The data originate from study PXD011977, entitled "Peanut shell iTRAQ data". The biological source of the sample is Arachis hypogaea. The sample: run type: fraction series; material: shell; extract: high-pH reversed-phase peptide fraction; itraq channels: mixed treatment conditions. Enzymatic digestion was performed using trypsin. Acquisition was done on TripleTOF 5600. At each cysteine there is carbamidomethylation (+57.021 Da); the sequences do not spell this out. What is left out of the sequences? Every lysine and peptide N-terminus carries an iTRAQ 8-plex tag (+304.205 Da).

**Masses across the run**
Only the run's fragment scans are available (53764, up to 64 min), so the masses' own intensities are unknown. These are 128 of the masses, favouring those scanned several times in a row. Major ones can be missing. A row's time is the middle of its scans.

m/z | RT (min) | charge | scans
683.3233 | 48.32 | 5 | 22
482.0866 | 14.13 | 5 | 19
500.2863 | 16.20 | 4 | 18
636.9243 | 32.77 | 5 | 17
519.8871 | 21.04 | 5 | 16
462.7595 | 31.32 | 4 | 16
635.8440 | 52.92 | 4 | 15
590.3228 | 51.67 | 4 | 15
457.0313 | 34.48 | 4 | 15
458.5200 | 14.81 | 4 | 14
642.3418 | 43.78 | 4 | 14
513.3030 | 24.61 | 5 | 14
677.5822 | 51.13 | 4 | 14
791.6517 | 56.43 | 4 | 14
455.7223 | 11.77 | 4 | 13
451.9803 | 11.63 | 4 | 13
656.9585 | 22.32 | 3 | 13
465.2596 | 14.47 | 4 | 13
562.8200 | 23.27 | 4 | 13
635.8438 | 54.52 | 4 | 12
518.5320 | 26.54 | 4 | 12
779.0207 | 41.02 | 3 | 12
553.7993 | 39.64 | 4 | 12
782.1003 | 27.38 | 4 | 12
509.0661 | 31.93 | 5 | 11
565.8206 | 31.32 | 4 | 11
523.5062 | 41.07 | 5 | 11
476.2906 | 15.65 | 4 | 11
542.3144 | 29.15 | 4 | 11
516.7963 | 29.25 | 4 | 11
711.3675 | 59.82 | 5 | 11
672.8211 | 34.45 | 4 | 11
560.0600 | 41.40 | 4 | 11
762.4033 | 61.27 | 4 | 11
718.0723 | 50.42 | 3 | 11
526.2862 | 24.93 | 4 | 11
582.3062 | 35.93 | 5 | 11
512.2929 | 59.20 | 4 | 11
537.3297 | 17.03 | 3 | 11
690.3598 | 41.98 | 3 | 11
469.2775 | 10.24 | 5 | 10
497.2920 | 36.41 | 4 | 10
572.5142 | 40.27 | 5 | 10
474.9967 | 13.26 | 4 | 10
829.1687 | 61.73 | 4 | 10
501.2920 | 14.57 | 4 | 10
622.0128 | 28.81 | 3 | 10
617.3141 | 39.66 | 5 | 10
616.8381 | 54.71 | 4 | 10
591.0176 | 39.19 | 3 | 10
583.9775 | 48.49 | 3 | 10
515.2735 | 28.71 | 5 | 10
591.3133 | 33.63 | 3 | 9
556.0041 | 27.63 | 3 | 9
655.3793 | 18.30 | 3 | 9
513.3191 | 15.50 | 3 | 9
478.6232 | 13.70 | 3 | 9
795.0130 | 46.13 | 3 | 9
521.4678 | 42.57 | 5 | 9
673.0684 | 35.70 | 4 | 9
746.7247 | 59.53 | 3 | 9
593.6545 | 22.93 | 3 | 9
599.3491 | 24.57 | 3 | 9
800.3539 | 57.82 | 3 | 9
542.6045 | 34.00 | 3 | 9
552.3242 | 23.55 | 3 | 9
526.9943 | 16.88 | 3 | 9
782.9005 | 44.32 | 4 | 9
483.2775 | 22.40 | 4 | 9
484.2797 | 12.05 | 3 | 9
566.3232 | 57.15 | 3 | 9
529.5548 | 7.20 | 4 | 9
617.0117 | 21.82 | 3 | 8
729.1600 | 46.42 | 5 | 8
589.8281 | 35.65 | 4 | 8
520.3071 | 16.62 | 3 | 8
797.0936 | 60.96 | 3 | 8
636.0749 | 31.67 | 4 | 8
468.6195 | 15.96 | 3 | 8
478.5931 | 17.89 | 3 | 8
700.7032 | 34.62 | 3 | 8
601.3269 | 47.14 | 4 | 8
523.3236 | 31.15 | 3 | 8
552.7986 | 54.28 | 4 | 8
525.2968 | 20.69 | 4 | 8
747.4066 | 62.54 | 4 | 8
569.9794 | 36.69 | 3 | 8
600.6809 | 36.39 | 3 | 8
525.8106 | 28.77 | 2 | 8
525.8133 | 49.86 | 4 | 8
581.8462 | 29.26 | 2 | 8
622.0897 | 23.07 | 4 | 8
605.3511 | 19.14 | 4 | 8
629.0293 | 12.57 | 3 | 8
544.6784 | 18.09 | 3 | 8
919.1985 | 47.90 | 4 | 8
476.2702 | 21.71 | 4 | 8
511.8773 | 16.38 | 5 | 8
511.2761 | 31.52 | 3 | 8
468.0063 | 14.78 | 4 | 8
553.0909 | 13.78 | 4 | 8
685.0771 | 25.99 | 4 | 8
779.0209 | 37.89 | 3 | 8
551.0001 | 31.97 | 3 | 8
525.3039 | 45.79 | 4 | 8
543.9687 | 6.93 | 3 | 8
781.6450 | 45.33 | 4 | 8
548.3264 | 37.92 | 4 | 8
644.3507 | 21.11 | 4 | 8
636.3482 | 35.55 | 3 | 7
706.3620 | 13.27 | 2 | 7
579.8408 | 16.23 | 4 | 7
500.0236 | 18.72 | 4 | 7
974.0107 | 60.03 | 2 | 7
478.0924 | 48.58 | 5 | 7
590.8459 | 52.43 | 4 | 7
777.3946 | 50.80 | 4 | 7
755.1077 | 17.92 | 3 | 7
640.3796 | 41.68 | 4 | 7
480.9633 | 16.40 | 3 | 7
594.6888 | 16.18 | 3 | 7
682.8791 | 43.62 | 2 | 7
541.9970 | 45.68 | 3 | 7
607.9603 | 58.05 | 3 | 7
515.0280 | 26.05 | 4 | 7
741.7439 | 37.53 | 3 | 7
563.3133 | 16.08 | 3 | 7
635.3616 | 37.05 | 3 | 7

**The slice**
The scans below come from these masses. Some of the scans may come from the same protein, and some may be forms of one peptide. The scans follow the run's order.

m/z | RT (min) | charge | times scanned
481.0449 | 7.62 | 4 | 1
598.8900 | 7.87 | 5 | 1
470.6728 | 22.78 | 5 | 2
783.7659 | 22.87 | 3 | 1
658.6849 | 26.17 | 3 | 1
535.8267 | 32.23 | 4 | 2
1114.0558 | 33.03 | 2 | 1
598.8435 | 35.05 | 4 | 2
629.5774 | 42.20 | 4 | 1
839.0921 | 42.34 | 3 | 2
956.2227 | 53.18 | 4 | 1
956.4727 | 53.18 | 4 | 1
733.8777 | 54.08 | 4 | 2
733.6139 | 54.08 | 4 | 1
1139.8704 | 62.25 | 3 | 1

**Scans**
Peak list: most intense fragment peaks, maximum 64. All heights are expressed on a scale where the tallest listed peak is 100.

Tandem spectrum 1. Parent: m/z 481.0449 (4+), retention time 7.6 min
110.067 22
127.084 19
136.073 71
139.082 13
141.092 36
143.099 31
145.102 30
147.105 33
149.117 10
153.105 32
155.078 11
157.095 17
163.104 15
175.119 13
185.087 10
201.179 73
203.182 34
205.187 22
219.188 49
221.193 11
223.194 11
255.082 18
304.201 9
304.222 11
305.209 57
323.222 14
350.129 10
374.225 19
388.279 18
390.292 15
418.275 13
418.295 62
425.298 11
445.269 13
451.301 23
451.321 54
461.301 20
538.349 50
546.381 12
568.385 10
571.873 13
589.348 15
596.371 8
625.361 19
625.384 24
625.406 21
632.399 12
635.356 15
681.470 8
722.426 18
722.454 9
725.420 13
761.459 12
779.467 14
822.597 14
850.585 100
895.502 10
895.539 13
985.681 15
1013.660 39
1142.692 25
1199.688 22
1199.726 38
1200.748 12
Marked peaks: 451.321 is y1; 538.349 is y2; 625.384 is y3; 722.426 is y4; 779.467 is y5; 418.295 is b1; 850.585 is b2; 1013.660 is b3; 1142.692 is b4; 1199.726 is b5; 761.459 is y5-H2O; 822.597 is a2; 985.681 is a3; 136.073 is Y immonium
Ranked matches: {"IKYEGPSSK": "99%"}
Protein: Xylose isomerase (Ahy_B03g064806, A0A445A0D9)

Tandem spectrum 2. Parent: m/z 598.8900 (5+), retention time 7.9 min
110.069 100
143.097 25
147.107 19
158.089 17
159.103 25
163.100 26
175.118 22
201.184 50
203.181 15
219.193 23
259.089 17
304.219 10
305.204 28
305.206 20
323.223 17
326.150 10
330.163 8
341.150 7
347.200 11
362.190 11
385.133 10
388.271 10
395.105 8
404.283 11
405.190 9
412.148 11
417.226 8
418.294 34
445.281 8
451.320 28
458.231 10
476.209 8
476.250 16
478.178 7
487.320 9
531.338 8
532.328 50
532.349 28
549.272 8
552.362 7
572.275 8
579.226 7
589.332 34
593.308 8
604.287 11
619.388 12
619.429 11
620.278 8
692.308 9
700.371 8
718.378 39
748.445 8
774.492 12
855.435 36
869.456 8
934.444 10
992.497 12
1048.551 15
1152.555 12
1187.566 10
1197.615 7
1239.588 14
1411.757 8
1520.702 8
Marked peaks: 175.118 is y1; 347.200 is y3; 476.250 is y4; 589.332 is y5; 718.378 is y6; 855.435 is y7; 992.497 is y8; 620.278 is y10++; 418.294 is b1; 532.349 is b2; 1048.551 is b6; 593.308 is b7++; 158.089 is y1-NH3; 458.231 is y4-H2O; 700.371 is y6-H2O; 1239.588 is b8-NH3; 385.133 is internal HSC; 110.069 is H immonium
Ranked matches: {"LNIECNHATLSGHSCHHELETAR": "95%"}
Protein: Xylose isomerase (Ahy_B03g064806, A0A445A0D9)

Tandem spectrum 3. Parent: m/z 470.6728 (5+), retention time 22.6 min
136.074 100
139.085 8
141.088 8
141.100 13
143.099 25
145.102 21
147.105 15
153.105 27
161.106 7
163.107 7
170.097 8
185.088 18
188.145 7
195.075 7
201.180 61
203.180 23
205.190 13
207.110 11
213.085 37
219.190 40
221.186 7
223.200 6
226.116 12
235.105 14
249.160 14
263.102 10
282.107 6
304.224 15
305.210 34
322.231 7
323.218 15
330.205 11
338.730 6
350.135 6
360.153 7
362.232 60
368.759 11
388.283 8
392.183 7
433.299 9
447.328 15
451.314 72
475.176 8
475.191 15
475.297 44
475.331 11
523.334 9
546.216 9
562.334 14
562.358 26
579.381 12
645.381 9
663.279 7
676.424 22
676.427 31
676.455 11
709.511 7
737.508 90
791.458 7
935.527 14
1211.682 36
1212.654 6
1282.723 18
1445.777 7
Marked peaks: 451.314 is y1; 579.381 is y2; 676.427 is y3; 791.458 is y4; 737.508 is b1; 475.297 is b3++; 1211.682 is b5; 1282.723 is b6; 1445.777 is b7; 562.358 is y2-NH3; 330.205 is y3-NH3++; 709.511 is a1; 350.135 is internal DAY; 360.153 is internal PDF; 546.216 is internal PDFDA; 136.074 is Y immonium; 305.210 is intact tag
Ranked matches: {"KPDFDAYIDPQK": "99%"}
Protein: Phosphoribulokinase (Ahy_Scaffold1g107368, A0A444WVJ5)

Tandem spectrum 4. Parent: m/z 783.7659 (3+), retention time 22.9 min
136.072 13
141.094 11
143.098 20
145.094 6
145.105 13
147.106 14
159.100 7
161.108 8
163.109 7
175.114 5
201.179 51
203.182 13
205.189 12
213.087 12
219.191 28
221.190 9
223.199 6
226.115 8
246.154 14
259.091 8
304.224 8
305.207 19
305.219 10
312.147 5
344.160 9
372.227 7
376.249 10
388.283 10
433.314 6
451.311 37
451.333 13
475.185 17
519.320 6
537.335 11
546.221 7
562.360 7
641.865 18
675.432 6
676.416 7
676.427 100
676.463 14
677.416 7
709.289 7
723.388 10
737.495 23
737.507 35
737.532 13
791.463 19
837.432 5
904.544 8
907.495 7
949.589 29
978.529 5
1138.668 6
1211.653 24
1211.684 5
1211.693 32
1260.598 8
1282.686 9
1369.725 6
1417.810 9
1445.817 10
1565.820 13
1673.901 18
Same neutral mass as scan 3, in a different charge state and at about the same time. Shared peaks include scan 3's b1, b5, y1, y3 and y4.
Marked peaks: 451.311 is y1; 676.427 is y3; 791.463 is y4; 904.544 is y5; 737.507 is b1; 949.589 is b3; 1211.684 is b5; 641.865 is b6++; 1445.817 is b7; 723.388 is b7++; 1673.901 is b9; 562.360 is y2-NH3; 546.221 is internal PDFDA
Ranked matches: {"KPDFDAYIDPQK": "99%"}
Protein: Phosphoribulokinase (Ahy_Scaffold1g107368, A0A444WVJ5)

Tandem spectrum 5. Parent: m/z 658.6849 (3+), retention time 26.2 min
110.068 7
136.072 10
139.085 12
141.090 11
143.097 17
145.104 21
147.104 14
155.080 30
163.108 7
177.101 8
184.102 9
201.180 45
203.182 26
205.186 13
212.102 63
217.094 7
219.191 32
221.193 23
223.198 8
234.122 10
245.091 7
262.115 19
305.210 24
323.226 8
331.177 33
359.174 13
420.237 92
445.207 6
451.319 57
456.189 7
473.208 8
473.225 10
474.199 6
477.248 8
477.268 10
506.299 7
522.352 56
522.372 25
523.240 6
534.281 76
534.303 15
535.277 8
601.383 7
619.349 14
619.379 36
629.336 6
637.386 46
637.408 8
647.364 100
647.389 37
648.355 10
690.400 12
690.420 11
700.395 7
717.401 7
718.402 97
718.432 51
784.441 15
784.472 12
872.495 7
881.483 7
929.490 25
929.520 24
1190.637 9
Marked peaks: 451.319 is y1; 522.352 is y2; 637.386 is y3; 784.441 is y4; 420.237 is b1; 477.268 is b2; 534.281 is b3; 647.364 is b4; 718.402 is b5; 872.495 is b7; 929.490 is b8; 619.379 is y3-H2O; 881.483 is y5-NH3; 700.395 is b5-H2O; 155.080 is internal PG; 212.102 is internal PGG; 305.210 is intact tag
Ranked matches: {"N(+0.98)GGIAPGGFNFDAK": "99%"}
Protein: Xylose isomerase (Ahy_B03g064806, A0A445A0D9)

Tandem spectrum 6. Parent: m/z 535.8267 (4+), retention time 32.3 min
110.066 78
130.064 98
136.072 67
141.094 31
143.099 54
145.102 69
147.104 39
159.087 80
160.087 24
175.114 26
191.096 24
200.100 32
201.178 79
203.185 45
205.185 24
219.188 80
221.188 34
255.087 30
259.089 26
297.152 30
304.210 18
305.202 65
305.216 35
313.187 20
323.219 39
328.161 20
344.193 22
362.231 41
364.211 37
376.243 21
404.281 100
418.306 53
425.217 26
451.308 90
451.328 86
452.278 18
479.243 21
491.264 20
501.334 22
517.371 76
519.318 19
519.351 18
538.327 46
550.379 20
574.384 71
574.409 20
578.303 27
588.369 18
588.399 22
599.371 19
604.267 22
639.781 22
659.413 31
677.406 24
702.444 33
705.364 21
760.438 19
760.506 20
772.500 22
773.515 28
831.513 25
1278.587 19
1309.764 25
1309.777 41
Marked peaks: 588.369 is y2; 659.413 is y3; 772.500 is y4; 362.231 is y7+++; 1309.777 is y9; 404.281 is b1; 517.371 is b2; 574.384 is b3; 831.513 is b5
Ranked matches: {"VIGWAPQAQILAHK": "99%"}
Protein: Glycosyltransferase (Ahy_A07g030998, A0A445C2J7)

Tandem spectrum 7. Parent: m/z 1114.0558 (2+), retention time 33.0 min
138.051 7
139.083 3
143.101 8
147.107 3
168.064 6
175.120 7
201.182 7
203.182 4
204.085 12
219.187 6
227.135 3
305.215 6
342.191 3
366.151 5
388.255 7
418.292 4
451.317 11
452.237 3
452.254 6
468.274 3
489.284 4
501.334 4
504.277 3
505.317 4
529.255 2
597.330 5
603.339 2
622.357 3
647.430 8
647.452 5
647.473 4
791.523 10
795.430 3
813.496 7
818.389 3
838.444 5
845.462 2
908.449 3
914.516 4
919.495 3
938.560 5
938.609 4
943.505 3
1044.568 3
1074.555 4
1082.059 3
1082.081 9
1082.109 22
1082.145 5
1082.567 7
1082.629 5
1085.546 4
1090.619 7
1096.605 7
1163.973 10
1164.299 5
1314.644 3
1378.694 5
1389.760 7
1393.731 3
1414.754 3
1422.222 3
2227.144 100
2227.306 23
Marked peaks: 175.120 is y1; 504.277 is y4; 603.339 is y5; 813.496 is y7; 914.516 is y8; 1389.760 is y12; 452.254 is b1; 622.357 is b3; 838.444 is b5; 501.334 is b2-CH4SO; 305.215 is intact tag
Ranked matches: {"M(+15.99)IGTDAFQETPIVEVTR": "90%"}
Protein: Acetolactate synthase (Ahy_A08g041222, A0A445C208)

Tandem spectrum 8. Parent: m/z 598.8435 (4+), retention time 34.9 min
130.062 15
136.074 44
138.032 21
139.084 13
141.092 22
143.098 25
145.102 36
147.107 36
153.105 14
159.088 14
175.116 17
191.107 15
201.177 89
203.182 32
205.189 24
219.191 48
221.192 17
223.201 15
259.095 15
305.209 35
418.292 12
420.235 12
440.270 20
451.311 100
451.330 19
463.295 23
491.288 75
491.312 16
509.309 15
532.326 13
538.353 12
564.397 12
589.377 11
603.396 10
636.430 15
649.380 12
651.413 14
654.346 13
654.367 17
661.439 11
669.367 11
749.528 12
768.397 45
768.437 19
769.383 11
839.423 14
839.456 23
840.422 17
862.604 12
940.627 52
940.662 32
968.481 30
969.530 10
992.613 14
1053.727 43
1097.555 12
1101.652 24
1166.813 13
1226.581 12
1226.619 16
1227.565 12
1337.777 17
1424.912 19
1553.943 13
Marked peaks: 451.311 is y1; 940.627 is y3; 1053.727 is y4; 1166.813 is y5; 1424.912 is y7; 1553.943 is y8; 491.288 is b1; 654.346 is b2; 768.397 is b3; 839.423 is b4; 968.481 is b5; 1226.581 is b7; 463.295 is a1; 136.074 is Y immonium
Ranked matches: {"WYNAEEEILGKK": "99%"}
Protein: Xylose isomerase (Ahy_B03g064806, A0A445A0D9)

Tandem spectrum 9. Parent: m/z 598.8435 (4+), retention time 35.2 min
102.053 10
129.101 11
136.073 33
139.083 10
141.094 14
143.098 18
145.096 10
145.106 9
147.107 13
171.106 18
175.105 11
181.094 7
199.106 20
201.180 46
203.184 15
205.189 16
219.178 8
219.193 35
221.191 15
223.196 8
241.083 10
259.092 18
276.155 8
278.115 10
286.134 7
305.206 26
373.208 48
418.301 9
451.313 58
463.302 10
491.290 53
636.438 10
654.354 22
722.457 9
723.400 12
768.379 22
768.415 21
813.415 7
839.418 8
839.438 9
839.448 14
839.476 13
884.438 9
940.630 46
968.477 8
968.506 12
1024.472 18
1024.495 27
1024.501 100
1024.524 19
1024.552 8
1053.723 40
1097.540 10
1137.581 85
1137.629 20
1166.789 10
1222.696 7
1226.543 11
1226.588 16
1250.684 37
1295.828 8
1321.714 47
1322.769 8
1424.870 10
The same precursor as scan 8 and at about the same time. The peaks in common include scan 8's b2, b3, b4, b5, y1, y3, y4 and y5.
Marked peaks: 451.313 is y1; 940.630 is y3; 1053.723 is y4; 1166.789 is y5; 1295.828 is y6; 1424.870 is y7; 491.290 is b1; 654.354 is b2; 768.379 is b3; 839.438 is b4; 968.477 is b5; 1097.540 is b6; 1226.543 is b7; 463.302 is a1; 102.053 is E immonium; 136.073 is Y immonium
Ranked matches: {"WYNAEEEILGKK": "99%"}
Protein: Xylose isomerase (Ahy_B03g064806, A0A445A0D9)

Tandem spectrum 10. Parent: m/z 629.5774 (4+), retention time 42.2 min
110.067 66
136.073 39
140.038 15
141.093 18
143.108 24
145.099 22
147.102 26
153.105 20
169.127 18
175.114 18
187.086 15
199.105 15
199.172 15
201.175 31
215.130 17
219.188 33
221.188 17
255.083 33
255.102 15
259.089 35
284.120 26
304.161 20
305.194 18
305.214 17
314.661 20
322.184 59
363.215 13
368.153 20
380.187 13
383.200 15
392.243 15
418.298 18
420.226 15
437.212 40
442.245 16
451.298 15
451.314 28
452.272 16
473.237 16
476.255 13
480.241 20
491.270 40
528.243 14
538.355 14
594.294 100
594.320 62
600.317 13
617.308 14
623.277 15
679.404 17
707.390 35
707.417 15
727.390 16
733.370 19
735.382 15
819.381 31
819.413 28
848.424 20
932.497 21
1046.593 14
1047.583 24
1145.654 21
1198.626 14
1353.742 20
Marked peaks: 322.184 is y2; 437.212 is y3; 623.277 is y5; 819.413 is y7; 932.497 is y8; 735.382 is y13++; 848.424 is y15++; 392.243 is b1; 594.294 is b3; 707.390 is b4; 305.214 is intact tag
Ranked matches: {"SSDILPEGLTHELPVADDFR": "99%"}
Protein: Ubiquitin-like modifier-activating enzyme 5 (Ahy_A09g046722, A0A445BQT6)

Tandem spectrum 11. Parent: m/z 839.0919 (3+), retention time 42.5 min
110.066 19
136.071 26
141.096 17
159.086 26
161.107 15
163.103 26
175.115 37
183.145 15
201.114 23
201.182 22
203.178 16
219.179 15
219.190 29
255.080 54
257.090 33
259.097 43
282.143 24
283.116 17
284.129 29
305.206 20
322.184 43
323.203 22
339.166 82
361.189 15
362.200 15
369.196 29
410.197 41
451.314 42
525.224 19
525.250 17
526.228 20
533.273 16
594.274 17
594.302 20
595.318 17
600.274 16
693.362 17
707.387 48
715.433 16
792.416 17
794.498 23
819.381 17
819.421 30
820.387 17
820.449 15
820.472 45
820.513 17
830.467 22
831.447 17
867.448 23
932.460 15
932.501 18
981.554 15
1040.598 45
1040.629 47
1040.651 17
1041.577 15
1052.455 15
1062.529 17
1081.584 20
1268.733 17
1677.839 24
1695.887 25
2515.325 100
The same neutral mass as scan 10, at another charge and at about the same time. Recurring here: scan 10's b3, b4, y2 and y8.
Marked peaks: 322.184 is y2; 410.197 is y7++; 932.501 is y8; 1062.529 is y19++; 594.302 is b3; 707.387 is b4; 820.472 is b5; 792.416 is b12++; 1677.839 is y15-H2O
Ranked matches: {"SSDILPEGLTHELPVADDFR": "90%"}
Protein: Ubiquitin-like modifier-activating enzyme 5 (Ahy_A09g046722, A0A445BQT6)

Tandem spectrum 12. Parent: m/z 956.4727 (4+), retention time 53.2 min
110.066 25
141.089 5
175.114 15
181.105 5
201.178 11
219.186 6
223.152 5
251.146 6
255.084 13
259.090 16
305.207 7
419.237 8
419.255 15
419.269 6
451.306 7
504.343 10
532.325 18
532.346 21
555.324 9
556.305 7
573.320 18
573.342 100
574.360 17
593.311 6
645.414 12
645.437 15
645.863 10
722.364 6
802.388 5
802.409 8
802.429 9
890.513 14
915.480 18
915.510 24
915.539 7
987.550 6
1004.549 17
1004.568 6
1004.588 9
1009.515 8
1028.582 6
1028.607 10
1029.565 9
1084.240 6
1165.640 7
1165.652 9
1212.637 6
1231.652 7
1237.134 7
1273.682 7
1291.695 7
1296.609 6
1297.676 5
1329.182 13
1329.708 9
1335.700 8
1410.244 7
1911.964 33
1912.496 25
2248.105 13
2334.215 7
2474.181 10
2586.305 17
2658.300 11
Marked peaks: 573.342 is y5; 802.409 is y7; 915.480 is y8; 1028.582 is y9; 1165.640 is y10; 2334.215 is y20; 1231.652 is y21++; 419.255 is b1; 532.346 is b2; 645.414 is b3; 890.513 is b5; 1004.549 is b6; 1237.134 is b18++; 2586.305 is b19; 1329.182 is b20++; 555.324 is y5-H2O; 556.305 is y5-NH3; 987.550 is b6-NH3; 1212.637 is b8-NH3; 504.343 is a2
Ranked matches: {"NLIMNNPQMQELMDRNPELAHILNDPSTLR picked at isotope +1": "60%", "NLIMNNPQMQELMDRN(+0.98)PELAHILNDPSTLR": "10%", "NLIMNNPQMQ(+0.98)ELMDRNPELAHILNDPSTLR": "5%", "NLIMNNPQ(+0.98)MQELMDRNPELAHILNDPSTLR": "5%"}
Protein: Ubiquitin domain-containing protein (Ahy_Scaffold1g107194, A0A444WUT7)

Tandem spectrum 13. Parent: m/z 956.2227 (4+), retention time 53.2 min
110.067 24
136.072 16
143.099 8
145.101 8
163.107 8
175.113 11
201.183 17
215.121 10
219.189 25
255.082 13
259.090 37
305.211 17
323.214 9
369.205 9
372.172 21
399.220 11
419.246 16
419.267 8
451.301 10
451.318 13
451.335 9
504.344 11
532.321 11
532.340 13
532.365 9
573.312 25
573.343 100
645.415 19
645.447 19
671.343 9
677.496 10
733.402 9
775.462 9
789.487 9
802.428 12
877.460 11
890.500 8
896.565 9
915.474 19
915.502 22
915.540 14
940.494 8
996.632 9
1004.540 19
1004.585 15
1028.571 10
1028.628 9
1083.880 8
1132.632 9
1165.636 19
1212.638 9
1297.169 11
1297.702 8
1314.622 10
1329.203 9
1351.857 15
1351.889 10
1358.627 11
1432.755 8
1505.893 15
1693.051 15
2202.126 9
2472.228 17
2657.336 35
Marked peaks: 573.343 is y5; 915.502 is y8; 1028.571 is y9; 1165.636 is y10; 1297.169 is y22++; 532.340 is b2; 645.415 is b3; 890.500 is b5; 1004.540 is b6; 2657.336 is b20; 1083.880 is b25+++; 671.343 is y6-NH3; 1212.638 is b8-NH3; 504.344 is a2
Ranked matches: {"NLIMNNPQMQELMDRNPELAHILNDPSTLR": "90%"}
Protein: Ubiquitin domain-containing protein (Ahy_Scaffold1g107194, A0A444WUT7)

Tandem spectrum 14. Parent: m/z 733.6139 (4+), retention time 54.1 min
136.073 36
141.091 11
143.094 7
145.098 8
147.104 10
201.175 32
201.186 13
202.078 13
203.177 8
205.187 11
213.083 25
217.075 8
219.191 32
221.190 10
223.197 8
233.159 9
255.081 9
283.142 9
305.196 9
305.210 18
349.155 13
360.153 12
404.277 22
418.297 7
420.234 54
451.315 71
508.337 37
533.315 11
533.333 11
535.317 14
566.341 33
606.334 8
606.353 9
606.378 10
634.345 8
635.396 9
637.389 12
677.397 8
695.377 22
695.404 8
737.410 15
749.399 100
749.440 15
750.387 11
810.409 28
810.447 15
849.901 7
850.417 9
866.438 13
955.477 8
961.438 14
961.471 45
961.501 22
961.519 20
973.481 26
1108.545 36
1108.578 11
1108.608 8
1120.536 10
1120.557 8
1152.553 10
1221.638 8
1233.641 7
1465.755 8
Marked peaks: 451.315 is y1; 508.337 is y2; 637.389 is y3; 404.277 is b1; 535.317 is b2; 606.353 is b3; 737.410 is b4; 866.438 is b5; 1152.553 is b8; 1465.755 is b11; 305.210 is intact tag
Ranked matches: {"VMAMESQAEALGQLTSDDLEGK": "90%"}
Protein: Membrane-associated 30 kDa protein (Ahy_B03g068186, A0A445A929)

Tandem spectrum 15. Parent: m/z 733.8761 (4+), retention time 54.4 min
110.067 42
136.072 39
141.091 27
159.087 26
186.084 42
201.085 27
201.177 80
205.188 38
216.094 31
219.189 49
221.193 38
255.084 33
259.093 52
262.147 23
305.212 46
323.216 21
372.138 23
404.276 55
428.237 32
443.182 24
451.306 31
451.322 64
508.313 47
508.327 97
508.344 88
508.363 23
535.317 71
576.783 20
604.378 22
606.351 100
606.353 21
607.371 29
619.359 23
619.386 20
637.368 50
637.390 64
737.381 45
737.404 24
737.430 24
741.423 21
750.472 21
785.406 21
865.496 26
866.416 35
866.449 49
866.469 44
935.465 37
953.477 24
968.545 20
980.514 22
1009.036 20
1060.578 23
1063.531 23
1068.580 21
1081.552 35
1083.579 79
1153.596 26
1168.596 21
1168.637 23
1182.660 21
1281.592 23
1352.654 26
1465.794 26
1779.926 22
Marked peaks: 451.322 is y1; 508.344 is y2; 637.390 is y3; 750.472 is y4; 865.496 is y5; 980.514 is y6; 1168.596 is y8; 1779.926 is y14; 404.276 is b1; 535.317 is b2; 606.353 is b3; 737.404 is b4; 866.449 is b5; 953.477 is b6; 1081.552 is b7; 1281.592 is b9; 1352.654 is b10; 619.359 is y3-H2O; 935.465 is b6-H2O; 1063.531 is b7-H2O; 305.212 is intact tag
Ranked matches: {"VMAMESQAEALGQLTSDDLEGK picked at isotope +1": "95%"}
Protein: Membrane-associated 30 kDa protein (Ahy_B03g068186, A0A445A929)

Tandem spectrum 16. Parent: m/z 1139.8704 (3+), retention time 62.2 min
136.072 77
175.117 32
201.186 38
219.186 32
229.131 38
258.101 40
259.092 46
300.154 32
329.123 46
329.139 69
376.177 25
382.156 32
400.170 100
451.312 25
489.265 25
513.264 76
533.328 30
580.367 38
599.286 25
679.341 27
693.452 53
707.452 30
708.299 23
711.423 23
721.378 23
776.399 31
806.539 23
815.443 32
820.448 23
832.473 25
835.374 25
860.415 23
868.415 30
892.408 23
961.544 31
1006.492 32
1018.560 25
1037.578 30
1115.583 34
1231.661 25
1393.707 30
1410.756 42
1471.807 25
Marked peaks: no ion series assigned
Ranked matches: unknown

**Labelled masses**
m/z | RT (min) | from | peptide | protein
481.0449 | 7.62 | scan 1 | IKYEGPSSK | Xylose isomerase (A0A445A0D9)
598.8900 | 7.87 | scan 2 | LNIECNHATLSGHSCHHELETAR | Xylose isomerase (A0A445A0D9)
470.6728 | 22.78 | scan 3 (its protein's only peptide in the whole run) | KPDFDAYIDPQK | Phosphoribulokinase (A0A444WVJ5) (rests on one peptide)
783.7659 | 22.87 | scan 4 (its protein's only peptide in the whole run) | KPDFDAYIDPQK | Phosphoribulokinase (A0A444WVJ5) (rests on one peptide)
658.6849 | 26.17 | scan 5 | N(+0.98)GGIAPGGFNFDAK | Xylose isomerase (A0A445A0D9)
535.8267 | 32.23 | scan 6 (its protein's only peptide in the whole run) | VIGWAPQAQILAHK | Glycosyltransferase (A0A445C2J7) (rests on one peptide)
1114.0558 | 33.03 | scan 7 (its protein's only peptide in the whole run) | M(+15.99)IGTDAFQETPIVEVTR | Acetolactate synthase (A0A445C208) (rests on one peptide)
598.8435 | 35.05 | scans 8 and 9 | WYNAEEEILGKK | Xylose isomerase (A0A445A0D9)
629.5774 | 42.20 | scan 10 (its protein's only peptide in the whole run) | SSDILPEGLTHELPVADDFR | Ubiquitin-like modifier-activating enzyme 5 (A0A445BQT6) (rests on one peptide)
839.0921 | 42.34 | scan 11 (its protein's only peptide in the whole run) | SSDILPEGLTHELPVADDFR | Ubiquitin-like modifier-activating enzyme 5 (A0A445BQT6) (rests on one peptide)
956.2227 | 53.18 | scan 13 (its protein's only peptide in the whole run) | NLIMNNPQMQELMDRNPELAHILNDPSTLR | Ubiquitin domain-containing protein (A0A444WUT7) (rests on one peptide)
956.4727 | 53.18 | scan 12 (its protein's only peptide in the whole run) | NLIMNNPQMQELMDRNPELAHILNDPSTLR picked at isotope +1 (modification uncertain) | Ubiquitin domain-containing protein (A0A444WUT7) (rests on one peptide)
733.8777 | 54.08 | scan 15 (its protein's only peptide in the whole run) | VMAMESQAEALGQLTSDDLEGK picked at isotope +1 | Membrane-associated 30 kDa protein (A0A445A929) (rests on one peptide)
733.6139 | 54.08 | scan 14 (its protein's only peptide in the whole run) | VMAMESQAEALGQLTSDDLEGK | Membrane-associated 30 kDa protein (A0A445A929) (rests on one peptide)
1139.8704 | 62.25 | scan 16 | unknown | -

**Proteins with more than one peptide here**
- Scans 1, 2, 5, 8 and 9: 4 peptides of Xylose isomerase (Ahy_B03g064806, A0A445A0D9). These scans cover residues 51-59, 66-77, 330-352 and 393-406 of its 501 residues.